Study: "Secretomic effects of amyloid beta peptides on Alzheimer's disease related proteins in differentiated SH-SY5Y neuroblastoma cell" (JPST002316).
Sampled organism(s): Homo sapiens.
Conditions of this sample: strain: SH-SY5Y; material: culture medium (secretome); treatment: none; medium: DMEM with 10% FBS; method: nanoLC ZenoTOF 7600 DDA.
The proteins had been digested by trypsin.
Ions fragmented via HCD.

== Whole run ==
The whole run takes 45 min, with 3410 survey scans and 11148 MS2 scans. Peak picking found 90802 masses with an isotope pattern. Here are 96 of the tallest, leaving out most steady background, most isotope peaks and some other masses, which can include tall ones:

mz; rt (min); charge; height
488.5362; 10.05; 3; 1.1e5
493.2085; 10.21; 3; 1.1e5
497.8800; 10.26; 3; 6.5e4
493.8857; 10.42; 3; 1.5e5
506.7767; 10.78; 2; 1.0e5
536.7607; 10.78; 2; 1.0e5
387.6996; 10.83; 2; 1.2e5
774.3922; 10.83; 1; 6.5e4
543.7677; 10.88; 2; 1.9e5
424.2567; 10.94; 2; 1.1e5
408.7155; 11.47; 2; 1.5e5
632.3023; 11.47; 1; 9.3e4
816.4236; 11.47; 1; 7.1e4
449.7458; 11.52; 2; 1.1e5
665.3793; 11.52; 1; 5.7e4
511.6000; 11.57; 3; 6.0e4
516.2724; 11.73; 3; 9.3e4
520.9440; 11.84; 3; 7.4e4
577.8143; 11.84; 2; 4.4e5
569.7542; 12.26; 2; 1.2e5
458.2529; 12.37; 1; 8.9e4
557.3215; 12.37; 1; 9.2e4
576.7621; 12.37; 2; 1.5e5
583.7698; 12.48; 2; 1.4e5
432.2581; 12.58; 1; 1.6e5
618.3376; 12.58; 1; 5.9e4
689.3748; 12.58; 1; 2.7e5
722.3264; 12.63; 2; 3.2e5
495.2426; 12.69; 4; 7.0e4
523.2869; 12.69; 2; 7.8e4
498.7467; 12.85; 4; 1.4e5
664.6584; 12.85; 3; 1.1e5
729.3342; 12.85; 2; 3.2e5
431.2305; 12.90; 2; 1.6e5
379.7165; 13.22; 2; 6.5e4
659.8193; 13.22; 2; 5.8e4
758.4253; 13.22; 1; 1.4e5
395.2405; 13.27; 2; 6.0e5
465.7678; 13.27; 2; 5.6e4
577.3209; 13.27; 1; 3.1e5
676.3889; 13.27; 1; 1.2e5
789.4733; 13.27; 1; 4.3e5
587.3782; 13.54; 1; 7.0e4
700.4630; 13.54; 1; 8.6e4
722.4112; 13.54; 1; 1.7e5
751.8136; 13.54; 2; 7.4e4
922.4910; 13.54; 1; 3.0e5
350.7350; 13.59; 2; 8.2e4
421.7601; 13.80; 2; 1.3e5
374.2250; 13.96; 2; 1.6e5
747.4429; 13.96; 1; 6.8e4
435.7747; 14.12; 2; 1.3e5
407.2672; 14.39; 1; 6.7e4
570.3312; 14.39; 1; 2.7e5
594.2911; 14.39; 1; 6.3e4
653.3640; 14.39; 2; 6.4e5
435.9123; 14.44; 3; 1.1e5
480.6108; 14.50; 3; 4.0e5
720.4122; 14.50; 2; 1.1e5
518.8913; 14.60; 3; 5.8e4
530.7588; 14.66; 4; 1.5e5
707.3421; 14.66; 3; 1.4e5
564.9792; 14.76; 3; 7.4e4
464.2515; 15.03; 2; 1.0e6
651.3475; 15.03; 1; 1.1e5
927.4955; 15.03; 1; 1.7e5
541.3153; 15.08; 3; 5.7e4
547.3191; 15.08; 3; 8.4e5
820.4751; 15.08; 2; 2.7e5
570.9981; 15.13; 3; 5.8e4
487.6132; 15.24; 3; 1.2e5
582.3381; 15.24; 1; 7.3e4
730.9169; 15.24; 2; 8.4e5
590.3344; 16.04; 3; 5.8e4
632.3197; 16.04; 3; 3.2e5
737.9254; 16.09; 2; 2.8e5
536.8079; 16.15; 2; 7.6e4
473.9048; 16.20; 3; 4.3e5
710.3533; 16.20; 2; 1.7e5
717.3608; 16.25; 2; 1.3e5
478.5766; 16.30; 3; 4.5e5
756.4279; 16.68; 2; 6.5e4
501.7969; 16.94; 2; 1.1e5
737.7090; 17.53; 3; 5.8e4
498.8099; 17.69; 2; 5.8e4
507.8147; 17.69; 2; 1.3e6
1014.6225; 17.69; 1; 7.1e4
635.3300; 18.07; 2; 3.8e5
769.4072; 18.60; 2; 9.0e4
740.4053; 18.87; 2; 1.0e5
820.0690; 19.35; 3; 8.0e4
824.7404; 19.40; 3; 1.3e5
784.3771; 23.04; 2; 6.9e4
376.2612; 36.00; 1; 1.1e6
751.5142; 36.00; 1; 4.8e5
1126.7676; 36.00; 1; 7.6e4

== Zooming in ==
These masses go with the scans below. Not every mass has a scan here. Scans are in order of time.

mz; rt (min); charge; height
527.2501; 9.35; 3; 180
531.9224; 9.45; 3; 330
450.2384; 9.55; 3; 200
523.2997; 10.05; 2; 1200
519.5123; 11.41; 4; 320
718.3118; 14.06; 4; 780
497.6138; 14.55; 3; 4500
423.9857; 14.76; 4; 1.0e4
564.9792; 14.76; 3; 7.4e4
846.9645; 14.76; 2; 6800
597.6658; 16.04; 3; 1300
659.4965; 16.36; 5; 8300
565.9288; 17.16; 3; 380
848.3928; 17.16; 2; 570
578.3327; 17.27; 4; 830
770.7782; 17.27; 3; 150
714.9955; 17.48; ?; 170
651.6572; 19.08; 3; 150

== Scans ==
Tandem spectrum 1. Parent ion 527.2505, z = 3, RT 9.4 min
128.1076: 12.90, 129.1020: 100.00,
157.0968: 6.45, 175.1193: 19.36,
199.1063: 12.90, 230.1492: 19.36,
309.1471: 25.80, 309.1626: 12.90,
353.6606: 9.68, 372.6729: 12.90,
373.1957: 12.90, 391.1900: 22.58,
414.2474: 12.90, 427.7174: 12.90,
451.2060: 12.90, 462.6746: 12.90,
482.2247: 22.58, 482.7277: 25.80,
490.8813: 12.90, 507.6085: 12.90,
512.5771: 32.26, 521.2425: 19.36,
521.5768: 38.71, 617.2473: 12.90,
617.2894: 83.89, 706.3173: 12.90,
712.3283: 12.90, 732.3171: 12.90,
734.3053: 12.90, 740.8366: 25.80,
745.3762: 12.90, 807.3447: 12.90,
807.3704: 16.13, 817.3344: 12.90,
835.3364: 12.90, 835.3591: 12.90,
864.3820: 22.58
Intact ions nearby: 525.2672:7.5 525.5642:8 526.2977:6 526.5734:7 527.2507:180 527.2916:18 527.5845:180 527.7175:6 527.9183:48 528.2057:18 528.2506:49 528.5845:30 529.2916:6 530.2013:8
First choice: VGTRC[+57.0215]C[+57.0215]TKPESER
Confidence: 0.99
Fragment matches: 129.10 is a2, 617.29 is y5, 521.58 is p-NH3(3+), 309.15 is y5(2+), 482.73 is b8(2+) 13C, 740.84 is y12(2+), 391.19 is y3, 482.22 is b8(2+), 175.12 is y1, 230.15 is a3, 521.24 is p-H2O(3+), 373.20 is y6(2+), 414.25 is b4, 706.32 is a6, 712.33 is y11(2+), 732.32 is y12-NH3(2+), 734.31 is b6, 745.38 is y6, 817.33 is b7-H2O, 835.36 is b7, 157.10 is b2

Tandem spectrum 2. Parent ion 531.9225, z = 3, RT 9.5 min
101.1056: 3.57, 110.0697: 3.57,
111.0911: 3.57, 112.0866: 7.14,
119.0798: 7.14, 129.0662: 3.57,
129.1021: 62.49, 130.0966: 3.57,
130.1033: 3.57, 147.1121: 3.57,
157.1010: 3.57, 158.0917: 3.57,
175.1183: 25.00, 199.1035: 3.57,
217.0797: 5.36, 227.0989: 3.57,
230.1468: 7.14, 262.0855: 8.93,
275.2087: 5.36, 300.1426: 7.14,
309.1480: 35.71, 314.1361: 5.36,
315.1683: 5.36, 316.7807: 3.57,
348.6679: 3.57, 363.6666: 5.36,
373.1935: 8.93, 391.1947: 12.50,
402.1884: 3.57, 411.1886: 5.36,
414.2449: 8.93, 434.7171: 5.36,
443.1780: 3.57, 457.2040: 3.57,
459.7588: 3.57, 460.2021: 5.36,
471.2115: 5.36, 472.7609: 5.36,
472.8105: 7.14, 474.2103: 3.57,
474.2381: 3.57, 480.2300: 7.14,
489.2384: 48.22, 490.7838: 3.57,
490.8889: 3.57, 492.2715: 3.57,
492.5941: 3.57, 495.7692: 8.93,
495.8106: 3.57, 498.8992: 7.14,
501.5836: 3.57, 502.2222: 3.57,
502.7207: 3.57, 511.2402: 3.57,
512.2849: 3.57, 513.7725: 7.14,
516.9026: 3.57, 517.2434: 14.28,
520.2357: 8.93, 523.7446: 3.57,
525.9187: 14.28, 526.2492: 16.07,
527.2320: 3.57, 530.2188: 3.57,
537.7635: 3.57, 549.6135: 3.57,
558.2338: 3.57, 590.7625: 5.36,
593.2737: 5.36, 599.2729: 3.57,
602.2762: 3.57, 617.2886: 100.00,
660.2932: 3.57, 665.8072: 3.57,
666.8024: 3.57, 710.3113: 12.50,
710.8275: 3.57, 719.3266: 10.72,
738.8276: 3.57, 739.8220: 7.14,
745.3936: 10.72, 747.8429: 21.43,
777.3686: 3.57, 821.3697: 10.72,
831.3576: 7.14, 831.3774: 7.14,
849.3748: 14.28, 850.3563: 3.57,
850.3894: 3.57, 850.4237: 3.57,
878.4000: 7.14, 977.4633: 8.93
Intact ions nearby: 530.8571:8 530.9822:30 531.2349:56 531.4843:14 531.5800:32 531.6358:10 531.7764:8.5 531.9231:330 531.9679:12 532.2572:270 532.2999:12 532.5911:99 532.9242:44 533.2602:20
Relative to scan 1, the neutral mass is about 14.02 Da heavier. Recurring here: that scan's b4, y1, y3, y5, y5(2+), y6 and y6(2+). Moved by the same mass, divided by the ion's charge: that scan's b7 to 849.37, b8(2+) to 489.24, y11(2+) to 719.33, y12(2+) to 747.84.
First choice: VGTRC[+71.0371]C[+57.0215]TKPESER
Confidence: 0.75
Fragment matches: 617.29 is y5, 129.10 is a2, 489.24 is b8(2+), 309.15 is y5(2+), 175.12 is y1, 747.84 is y12(2+), 526.25 is p-NH3(3+), 525.92 is p-H2O(3+), 849.37 is b7, 391.19 is y3, 710.31 is b12(2+), 719.33 is y11(2+), 745.39 is y6, 821.37 is a7, 262.09 is int C[+57.0215]T, 373.19 is y6(2+), 414.24 is b4, 520.24 is y4, 977.46 is b8, 112.09 is imm. R-NH3, 230.15 is a3, 300.14 is y5-H2O(2+), 480.23 is b8-H2O(2+), 498.90 is y12(3+), 831.36 is b7-H2O, 217.08 is int ES, 314.14 is int PES, 590.76 is y9(2+), 593.27 is b10-H2O(2+), 158.09 is y1-NH3, 443.18 is int PESE, 502.22 is y4-H2O, 537.76 is b9(2+), 599.27 is y5-H2O, 602.28 is b10(2+), 660.29 is y10-NH3(2+), 710.83 is y11-NH3(2+), 738.83 is y12-H2O(2+)

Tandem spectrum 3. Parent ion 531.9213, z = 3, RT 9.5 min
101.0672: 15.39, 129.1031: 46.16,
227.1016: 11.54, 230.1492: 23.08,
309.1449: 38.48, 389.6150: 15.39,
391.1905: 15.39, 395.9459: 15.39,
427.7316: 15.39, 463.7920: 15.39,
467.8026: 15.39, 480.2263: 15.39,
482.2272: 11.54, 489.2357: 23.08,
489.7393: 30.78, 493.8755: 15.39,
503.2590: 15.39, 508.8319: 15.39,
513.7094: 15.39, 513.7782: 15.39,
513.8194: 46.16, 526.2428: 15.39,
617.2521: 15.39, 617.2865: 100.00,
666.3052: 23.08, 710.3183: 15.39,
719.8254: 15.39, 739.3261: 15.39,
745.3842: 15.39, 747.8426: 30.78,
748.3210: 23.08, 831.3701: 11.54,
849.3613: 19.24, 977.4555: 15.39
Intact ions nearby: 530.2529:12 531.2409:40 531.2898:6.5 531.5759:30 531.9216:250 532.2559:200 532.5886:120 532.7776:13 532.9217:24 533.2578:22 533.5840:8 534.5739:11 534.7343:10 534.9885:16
Compared with scan 1, this peptide measures about 14.01 Da heavier. The peaks in common include that scan's y3, y5, y5(2+) and y6. Shifted by that mass, divided by the ion's charge: scan 1's b6 to 748.32, b7 to 849.36, b8(2+) to 489.24, y12(2+) to 747.84.
First choice: VGTR[+14.0157]C[+57.0215]C[+57.0215]TKPESER
Confidence: 0.85
Fragment matches: 617.29 is y5, 129.10 is a2, 309.14 is y5(2+), 747.84 is y12(2+), 230.15 is a3, 489.24 is b8(2+), 748.32 is b6, 849.36 is b7, 391.19 is y3, 480.23 is b8-H2O(2+), 526.24 is p-NH3(3+), 710.32 is b12(2+), 739.33 is y12-NH3(2+), 745.38 is y6, 977.46 is b8, 227.10 is int PE, 831.37 is b7-H2O

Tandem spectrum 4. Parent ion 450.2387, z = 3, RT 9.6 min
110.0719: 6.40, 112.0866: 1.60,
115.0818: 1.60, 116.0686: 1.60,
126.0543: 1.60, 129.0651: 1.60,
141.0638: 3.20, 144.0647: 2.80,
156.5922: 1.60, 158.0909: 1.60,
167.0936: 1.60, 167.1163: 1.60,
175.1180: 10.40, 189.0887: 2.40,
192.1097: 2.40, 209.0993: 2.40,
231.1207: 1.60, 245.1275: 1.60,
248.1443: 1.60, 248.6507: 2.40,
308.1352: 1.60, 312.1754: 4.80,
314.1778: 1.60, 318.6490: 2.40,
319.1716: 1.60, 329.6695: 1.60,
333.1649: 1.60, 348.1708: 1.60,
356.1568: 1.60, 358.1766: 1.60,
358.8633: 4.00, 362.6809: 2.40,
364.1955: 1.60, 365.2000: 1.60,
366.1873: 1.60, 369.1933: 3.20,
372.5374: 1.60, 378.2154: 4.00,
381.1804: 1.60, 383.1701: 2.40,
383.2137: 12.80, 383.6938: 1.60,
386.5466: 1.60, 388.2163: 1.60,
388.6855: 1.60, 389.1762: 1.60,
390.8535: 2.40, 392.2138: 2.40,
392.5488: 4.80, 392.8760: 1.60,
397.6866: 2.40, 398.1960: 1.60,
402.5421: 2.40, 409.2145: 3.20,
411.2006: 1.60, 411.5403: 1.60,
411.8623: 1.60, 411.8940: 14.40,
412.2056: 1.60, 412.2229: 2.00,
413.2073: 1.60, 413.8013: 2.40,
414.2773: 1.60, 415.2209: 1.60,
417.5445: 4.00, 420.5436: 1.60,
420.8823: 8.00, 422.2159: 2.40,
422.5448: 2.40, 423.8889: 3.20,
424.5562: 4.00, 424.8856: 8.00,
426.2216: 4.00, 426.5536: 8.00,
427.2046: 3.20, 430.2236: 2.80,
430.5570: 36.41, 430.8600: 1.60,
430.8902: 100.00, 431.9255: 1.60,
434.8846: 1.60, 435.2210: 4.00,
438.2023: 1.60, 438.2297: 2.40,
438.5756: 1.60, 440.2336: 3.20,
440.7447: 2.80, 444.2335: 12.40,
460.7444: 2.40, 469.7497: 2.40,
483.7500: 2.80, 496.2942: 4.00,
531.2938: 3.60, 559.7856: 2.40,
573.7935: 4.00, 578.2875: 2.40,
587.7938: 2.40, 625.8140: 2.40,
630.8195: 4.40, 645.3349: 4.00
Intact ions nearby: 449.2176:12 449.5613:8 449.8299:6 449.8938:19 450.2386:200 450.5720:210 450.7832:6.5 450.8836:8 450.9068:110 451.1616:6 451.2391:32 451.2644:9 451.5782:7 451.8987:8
First choice: no reliable match

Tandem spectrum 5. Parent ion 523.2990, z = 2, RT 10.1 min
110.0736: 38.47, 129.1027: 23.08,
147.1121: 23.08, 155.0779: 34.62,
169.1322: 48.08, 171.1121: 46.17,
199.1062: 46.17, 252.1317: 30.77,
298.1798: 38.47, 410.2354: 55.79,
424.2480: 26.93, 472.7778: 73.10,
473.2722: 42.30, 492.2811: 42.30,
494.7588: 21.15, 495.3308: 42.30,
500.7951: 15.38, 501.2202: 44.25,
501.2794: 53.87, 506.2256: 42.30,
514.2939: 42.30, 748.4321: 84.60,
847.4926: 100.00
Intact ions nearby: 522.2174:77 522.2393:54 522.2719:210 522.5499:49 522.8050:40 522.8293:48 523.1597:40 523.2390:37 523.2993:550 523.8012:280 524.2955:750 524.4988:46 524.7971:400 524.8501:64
First choice: TPVSEK[+57.0215]VTK
Confidence: 0.35
Also possible: TPVSE[+57.0215]KVTK (prob. 0.30)
Positional isomers that this scan does not fully resolve.
Fragment matches (best match): 847.49 is y7, 748.43 is y6, 472.78 is y8(2+), 171.11 is a2, 199.11 is b2, 514.29 is p-H2O(2+), 298.18 is b3, 424.25 is y7(2+), 129.10 is y1-H2O, 147.11 is y1

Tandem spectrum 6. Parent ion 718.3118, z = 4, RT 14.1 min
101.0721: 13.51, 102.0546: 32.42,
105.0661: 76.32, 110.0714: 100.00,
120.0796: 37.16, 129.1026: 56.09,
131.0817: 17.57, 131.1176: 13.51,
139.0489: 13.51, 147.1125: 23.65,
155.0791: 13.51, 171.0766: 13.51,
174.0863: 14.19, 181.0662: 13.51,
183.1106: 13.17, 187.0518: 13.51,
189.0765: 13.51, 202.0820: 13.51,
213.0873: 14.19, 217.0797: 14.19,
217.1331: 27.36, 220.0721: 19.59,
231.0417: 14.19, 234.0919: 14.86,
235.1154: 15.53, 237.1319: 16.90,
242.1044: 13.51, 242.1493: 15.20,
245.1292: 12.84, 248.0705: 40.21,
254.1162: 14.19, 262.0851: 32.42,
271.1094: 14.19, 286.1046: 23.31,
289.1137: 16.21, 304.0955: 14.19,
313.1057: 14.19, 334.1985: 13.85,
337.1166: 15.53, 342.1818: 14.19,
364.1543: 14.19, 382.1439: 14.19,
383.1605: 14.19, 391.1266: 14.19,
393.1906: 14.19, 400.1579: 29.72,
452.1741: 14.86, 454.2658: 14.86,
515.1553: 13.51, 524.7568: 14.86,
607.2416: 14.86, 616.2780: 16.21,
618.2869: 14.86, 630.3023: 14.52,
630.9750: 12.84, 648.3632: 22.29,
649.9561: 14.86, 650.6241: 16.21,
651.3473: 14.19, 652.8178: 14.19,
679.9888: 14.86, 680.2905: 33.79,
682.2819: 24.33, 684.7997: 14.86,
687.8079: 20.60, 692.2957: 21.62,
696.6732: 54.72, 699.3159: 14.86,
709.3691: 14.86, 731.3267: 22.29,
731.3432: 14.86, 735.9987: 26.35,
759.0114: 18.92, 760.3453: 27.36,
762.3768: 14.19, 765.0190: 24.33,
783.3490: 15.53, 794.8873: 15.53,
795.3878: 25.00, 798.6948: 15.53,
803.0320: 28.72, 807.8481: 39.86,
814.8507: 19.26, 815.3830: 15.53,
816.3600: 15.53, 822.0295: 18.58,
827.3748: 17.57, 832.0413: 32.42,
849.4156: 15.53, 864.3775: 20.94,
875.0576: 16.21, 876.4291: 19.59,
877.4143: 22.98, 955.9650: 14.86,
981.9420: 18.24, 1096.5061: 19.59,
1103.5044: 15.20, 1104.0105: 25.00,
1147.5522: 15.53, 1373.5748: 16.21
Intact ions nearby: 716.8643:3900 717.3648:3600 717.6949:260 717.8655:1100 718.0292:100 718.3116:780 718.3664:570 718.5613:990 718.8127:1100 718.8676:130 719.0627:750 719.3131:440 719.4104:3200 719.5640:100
First choice: SC[+57.0215]ESNSPFPVHPGTPEC[+71.0371]C[+57.0215]THEGLEK
Confidence: 0.35
Fragment matches: 110.07 is imm. H, 129.10 is y1-H2O, 248.07 is b2, 120.08 is imm. F, 102.05 is imm. E, 832.04 is y22(3+), 803.03 is y21(3+), 736.00 is y19(3+), 795.39 is y7-H2O, 1104.01 is y19(2+) 13C, 765.02 is y20(3+), 147.11 is y1, 220.07 is a2, 814.85 is y14(2+), 289.11 is int SNS, 875.06 is y23(3+), 1373.57 is y11, 1103.50 is y19(2+), 342.18 is int PFP, 383.16 is y9(3+), 393.19 is int HPGT

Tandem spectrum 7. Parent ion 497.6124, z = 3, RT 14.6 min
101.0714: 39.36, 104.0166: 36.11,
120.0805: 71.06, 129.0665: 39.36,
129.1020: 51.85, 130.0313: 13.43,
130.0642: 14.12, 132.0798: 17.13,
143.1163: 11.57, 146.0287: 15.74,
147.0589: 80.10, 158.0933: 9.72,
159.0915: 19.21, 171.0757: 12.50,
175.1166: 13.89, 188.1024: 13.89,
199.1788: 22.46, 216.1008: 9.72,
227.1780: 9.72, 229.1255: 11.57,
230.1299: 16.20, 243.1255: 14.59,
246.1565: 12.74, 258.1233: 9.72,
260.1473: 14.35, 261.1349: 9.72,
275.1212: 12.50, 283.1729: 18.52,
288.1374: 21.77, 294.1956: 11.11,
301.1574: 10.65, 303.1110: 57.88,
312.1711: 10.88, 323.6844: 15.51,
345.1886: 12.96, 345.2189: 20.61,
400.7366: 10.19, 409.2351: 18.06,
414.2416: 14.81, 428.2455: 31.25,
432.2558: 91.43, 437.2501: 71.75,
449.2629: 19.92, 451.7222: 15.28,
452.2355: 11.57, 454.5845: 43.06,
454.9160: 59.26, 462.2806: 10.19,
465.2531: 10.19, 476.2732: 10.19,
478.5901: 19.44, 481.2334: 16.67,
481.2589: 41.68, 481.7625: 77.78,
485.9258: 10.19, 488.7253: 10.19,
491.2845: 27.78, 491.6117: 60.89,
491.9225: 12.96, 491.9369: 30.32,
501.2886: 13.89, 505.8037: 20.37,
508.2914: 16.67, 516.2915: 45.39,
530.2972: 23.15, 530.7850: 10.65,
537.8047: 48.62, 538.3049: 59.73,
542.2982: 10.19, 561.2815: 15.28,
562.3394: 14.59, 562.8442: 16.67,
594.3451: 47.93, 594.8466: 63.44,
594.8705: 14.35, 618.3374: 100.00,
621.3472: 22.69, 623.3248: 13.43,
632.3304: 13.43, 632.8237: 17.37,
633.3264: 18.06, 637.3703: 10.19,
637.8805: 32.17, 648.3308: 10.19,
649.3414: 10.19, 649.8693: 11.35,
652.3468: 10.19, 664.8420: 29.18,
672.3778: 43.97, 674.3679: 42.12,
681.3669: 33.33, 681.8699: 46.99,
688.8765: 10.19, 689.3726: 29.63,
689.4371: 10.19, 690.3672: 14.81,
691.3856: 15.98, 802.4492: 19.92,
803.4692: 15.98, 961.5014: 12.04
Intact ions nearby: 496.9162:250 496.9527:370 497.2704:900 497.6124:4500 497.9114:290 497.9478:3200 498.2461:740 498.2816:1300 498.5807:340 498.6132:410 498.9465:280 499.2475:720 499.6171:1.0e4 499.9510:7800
First choice: FGERALKAWSVAR
Confidence: 0.99
Fragment matches: 618.34 is y5, 432.26 is y4, 437.25 is b8(2+), 120.08 is imm. F, 491.61 is p-H2O(3+), 672.38 is y12(2+), 674.37 is b6, 428.25 is b8-H2O(2+), 491.94 is p-NH3(3+), 689.37 is y6, 530.30 is b9(2+), 345.22 is y3, 802.45 is b7, 159.09 is imm. W, 409.24 is y7(2+), 561.28 is b5, 414.24 is y4-H2O, 175.12 is y1, 501.29 is y9(2+), 345.19 is y6(2+), 246.16 is y2, 229.13 is y2-NH3, 301.16 is y5-NH3(2+), 158.09 is y1-NH3

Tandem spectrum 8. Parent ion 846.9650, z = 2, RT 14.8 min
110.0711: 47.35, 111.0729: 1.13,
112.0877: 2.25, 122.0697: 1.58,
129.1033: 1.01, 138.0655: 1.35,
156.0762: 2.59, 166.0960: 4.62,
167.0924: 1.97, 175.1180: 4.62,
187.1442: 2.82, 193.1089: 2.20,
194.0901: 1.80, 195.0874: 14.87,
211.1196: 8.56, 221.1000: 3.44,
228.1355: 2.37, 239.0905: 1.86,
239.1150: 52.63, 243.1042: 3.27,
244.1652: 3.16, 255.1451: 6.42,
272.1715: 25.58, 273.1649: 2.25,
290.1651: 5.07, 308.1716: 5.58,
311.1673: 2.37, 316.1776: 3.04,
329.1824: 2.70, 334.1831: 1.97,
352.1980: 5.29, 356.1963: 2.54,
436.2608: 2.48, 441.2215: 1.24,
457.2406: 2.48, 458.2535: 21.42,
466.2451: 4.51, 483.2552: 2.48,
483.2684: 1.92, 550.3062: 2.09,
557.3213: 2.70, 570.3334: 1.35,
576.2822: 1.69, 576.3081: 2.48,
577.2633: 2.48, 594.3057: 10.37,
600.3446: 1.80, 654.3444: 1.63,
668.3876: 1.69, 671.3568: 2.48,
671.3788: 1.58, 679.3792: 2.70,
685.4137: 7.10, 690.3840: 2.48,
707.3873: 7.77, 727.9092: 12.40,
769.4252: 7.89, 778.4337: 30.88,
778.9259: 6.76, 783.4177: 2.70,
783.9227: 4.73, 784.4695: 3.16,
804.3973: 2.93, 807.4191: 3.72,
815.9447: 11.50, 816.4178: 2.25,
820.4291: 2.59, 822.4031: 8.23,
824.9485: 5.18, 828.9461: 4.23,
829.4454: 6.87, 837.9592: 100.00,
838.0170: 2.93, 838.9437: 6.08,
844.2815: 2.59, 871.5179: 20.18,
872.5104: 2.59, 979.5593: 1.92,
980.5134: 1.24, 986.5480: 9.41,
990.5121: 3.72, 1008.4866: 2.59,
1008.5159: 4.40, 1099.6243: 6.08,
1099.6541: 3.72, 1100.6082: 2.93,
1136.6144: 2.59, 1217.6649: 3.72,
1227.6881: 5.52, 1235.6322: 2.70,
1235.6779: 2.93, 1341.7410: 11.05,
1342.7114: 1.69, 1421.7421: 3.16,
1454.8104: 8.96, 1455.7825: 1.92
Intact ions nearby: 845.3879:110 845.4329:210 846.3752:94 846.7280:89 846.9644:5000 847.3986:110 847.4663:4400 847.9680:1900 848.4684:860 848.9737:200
First choice: HTLNQIDSVKVWPR
Confidence: 0.99
Fragment matches: 837.96 is p-H2O(2+), 239.12 is b2, 110.07 is imm. H, 778.43 is y13(2+), 272.17 is y2, 458.25 is y3, 871.52 is y7, 727.91 is y12(2+), 1341.74 is y11, 594.31 is b5, 986.55 is y8, 1454.81 is y12, 211.12 is a2, 822.40 is b7, 769.43 is y13-H2O(2+), 707.39 is b6, 685.41 is y5, 255.15 is y2-NH3, 1099.62 is y9, 1227.69 is y10, 352.20 is b3, 175.12 is y1, 466.25 is b4, 1008.52 is b9, 990.51 is b9-H2O, 1217.66 is b11-H2O, 221.10 is b2-H2O, 784.47 is y6, 1421.74 is b12, 804.40 is b7-H2O, 1235.68 is b11, 329.18 is int TLN, 557.32 is y4, 1136.61 is b10, 436.26 is y7(2+), 457.24 is int TLNQ, 577.26 is b5-NH3, 671.36 is y11(2+), 228.14 is int LN, 112.09 is imm. R-NH3, 550.31 is y9(2+), 334.18 is b3-H2O, 576.28 is b5-H2O, 668.39 is y5-NH3, 441.22 is y3-NH3, 980.51 is a9, 111.07 is imm. H 13C

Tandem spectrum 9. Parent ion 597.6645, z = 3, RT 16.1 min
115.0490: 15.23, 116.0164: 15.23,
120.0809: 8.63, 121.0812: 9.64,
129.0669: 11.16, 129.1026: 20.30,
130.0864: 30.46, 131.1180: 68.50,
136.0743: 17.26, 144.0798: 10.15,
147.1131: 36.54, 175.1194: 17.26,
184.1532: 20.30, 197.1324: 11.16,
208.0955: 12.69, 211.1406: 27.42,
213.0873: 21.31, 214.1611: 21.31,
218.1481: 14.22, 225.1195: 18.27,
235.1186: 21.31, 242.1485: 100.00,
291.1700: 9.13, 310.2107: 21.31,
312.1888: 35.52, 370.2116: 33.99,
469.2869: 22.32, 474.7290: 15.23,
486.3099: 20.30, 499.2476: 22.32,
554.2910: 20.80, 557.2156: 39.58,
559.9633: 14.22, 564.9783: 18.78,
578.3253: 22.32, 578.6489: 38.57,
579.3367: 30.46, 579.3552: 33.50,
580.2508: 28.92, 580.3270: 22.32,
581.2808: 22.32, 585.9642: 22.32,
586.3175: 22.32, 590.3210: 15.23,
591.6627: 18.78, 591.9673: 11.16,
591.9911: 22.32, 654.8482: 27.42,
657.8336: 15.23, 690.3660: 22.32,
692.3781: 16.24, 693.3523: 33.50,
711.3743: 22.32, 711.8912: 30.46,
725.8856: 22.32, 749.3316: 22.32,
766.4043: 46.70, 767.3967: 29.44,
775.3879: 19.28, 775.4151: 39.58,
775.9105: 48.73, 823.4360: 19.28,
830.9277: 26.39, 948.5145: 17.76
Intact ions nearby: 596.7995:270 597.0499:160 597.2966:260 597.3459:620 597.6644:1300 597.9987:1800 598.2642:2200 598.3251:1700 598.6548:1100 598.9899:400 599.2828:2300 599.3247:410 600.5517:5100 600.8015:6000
First choice: LQQLEDKLNNELLAK and a sodium ion in place of a proton (+21.982 Da), position not fixed by the fragments
Confidence: 0.90
Fragment matches: 242.15 is b2, 775.91 is y13(2+) 13C, 766.40 is y13-H2O(2+), 775.42 is y13(2+), 147.11 is y1, 370.21 is b3, 130.09 is y1-NH3, 654.85 is y11(2+), 830.93 is y14-NH3(2+), 578.33 is y5-NH3, 591.99 is p-NH3(3+), 711.37 is y12(2+), 129.10 is y1-H2O, 823.44 is y7, 591.66 is p-H2O(3+), 225.12 is b2-NH3, 590.32 is y10(2+), 218.15 is y2, 559.96 is y14(3+)

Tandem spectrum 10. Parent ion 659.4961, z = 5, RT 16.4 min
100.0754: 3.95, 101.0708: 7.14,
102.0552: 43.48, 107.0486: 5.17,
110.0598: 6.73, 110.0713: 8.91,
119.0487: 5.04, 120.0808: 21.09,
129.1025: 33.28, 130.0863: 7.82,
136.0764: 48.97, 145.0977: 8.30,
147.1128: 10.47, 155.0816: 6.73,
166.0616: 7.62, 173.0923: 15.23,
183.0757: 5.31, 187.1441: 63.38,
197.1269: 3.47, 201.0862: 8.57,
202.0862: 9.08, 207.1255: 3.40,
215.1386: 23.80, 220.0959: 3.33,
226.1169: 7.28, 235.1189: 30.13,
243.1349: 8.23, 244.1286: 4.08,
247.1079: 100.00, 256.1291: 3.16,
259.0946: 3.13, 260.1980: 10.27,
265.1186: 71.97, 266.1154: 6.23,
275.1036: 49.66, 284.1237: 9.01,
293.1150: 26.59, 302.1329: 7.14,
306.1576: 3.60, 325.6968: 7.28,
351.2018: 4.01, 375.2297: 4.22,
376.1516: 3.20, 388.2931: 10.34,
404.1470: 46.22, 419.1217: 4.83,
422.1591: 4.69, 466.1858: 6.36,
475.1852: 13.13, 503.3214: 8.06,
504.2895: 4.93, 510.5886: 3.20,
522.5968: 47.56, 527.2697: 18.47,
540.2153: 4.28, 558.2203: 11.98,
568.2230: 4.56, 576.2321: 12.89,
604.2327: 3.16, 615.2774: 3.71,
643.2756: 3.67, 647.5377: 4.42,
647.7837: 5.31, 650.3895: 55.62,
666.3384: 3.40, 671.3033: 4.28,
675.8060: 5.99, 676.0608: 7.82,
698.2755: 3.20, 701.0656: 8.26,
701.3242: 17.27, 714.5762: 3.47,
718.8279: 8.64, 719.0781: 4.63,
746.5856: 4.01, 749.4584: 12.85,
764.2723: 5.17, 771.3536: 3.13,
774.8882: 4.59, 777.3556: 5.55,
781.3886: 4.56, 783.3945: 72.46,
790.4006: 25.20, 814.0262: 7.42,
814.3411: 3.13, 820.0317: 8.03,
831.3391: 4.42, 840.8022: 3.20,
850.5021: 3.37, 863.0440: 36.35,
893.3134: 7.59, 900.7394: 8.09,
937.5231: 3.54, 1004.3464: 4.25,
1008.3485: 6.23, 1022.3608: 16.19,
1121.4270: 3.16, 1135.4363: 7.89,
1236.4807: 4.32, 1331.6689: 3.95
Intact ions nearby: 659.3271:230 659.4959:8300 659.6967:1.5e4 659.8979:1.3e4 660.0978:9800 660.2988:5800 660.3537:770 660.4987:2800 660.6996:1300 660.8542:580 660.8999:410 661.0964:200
First choice: EYEATLEEC[+71.0371]C[+57.0215]AKDDPHAC[+57.0215]YSTVFDKLK
Confidence: 0.65
Fragment matches: 783.39 is y13(2+), 265.12 is a2, 187.14 is int TL-CO, 650.39 is y5, 275.10 is b2-H2O, 136.08 is imm. Y, 522.60 is y13(3+), 404.15 is b3-H2O, 102.06 is a1, 863.04 is y21(3+), 129.10 is y1-H2O, 235.12 is int PH, 293.12 is b2, 215.14 is int TL, 120.08 is imm. F, 173.09 is int AT, 475.19 is b4-H2O, 576.23 is b5-H2O, 749.46 is y6, 147.11 is y1, 388.29 is y3, 260.20 is y2, 284.12 is int EAT-H2O, 110.07 is imm. H, 201.09 is int EA, 145.10 is int AT-CO, 243.13 is int LE, 900.74 is y22(3+), 503.32 is y4, 820.03 is y20(3+), 130.09 is y1-NH3, 325.70 is y5(2+), 302.13 is int EAT, 155.08 is int AT-H2O, 466.19 is int PHAC[+57.0215], 183.08 is int EA-H2O, 422.16 is b3, 774.89 is y13-NH3(2+), 375.23 is y6(2+), 244.13 is int KD, 1331.67 is y11, 306.16 is int PHA, 937.52 is y8, 197.13 is int TL-H2O, 207.13 is int PH-CO, 666.34 is y11(2+), 850.50 is y7, 1121.43 is b9-H2O, 259.09 is int EE

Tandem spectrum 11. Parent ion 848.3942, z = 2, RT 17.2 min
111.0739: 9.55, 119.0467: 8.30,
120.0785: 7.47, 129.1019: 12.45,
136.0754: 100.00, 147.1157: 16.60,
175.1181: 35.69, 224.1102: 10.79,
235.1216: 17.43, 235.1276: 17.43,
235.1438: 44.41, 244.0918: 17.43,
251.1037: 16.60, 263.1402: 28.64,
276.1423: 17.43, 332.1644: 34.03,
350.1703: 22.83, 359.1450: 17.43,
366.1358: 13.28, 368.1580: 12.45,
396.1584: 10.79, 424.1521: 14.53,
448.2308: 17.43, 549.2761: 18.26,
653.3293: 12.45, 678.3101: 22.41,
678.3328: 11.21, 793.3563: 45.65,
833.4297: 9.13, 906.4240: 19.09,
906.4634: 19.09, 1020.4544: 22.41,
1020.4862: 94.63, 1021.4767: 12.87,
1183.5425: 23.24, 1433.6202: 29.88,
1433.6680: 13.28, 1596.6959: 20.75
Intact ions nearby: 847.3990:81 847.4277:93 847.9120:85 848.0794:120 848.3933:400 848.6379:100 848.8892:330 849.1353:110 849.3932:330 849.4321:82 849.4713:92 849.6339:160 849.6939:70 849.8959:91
First choice: VYSYYNLDETC[+57.0215]IR
Confidence: 0.99
Fragment matches: 136.08 is imm. Y, 1020.49 is y8, 793.36 is y6, 235.14 is a2, 175.12 is y1, 332.16 is b3-H2O, 1433.62 is y11, 263.14 is b2, 1183.54 is y9, 350.17 is b3, 1596.70 is y12, 906.42 is y7, 549.28 is y4, 448.23 is y3, 251.10 is int YS, 678.33 is y5

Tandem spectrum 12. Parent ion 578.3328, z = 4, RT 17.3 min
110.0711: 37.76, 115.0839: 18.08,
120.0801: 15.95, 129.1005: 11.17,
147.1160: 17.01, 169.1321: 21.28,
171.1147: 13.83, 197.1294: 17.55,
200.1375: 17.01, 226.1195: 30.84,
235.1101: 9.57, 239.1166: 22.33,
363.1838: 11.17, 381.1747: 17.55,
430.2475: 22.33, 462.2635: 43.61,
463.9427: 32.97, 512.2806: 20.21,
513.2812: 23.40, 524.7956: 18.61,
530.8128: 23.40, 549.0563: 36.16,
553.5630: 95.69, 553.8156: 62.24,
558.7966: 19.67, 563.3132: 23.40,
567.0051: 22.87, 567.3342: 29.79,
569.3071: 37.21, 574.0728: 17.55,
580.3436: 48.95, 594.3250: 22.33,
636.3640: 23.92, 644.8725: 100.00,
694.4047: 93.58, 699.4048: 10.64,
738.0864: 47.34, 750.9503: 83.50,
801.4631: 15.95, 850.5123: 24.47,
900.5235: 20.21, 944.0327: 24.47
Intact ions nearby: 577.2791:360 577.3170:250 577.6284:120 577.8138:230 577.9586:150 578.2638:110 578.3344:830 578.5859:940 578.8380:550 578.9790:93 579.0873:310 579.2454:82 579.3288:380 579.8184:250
First choice: VPQVSTPTLVEVSRSLGKVGTR
Confidence: 0.90
Fragment matches: 644.87 is y12(2+), 553.56 is y21(4+), 694.40 is y13(2+), 750.95 is y14(2+), 553.82 is y21(4+) 13C, 580.34 is y11(2+), 226.12 is int PQ, 567.33 is y16(3+) 13C, 944.03 is y18(2+), 636.36 is y12-NH3(2+), 530.81 is y10(2+), 567.01 is y16(3+), 430.25 is y12(3+), 594.33 is b6-H2O, 169.13 is a2, 900.52 is y17(2+), 197.13 is b2, 574.07 is p-NH3(4+), 801.46 is y15(2+), 171.11 is int LG

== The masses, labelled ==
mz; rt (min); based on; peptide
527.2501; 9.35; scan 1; VGTRC[+57.0215]C[+57.0215]TKPESER
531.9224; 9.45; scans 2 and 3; VGTR[+14.0157]C[+57.0215]C[+57.0215]TKPESER
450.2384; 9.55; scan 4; unknown
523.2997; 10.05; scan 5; TPVSEK[+57.0215]VTK (only a guess)
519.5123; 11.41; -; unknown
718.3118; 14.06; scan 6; SC[+57.0215]ESNSPFPVHPGTPEC[+71.0371]C[+57.0215]THEGLEK (only a guess)
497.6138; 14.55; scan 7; FGERALKAWSVAR
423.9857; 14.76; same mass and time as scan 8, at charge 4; HTLNQIDSVKVWPR
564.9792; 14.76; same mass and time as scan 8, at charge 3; HTLNQIDSVKVWPR
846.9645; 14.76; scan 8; HTLNQIDSVKVWPR
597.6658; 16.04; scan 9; LQQLEDKLNNELLAK with a sodium ion in place of a proton (+21.982 Da); the site is not settled
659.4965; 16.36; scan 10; EYEATLEEC[+71.0371]C[+57.0215]AKDDPHAC[+57.0215]YSTVFDKLK (uncertain)
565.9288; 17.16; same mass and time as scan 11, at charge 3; VYSYYNLDETC[+57.0215]IR
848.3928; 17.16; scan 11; VYSYYNLDETC[+57.0215]IR
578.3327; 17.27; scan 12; VPQVSTPTLVEVSRSLGKVGTR
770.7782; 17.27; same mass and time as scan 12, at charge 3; VPQVSTPTLVEVSRSLGKVGTR
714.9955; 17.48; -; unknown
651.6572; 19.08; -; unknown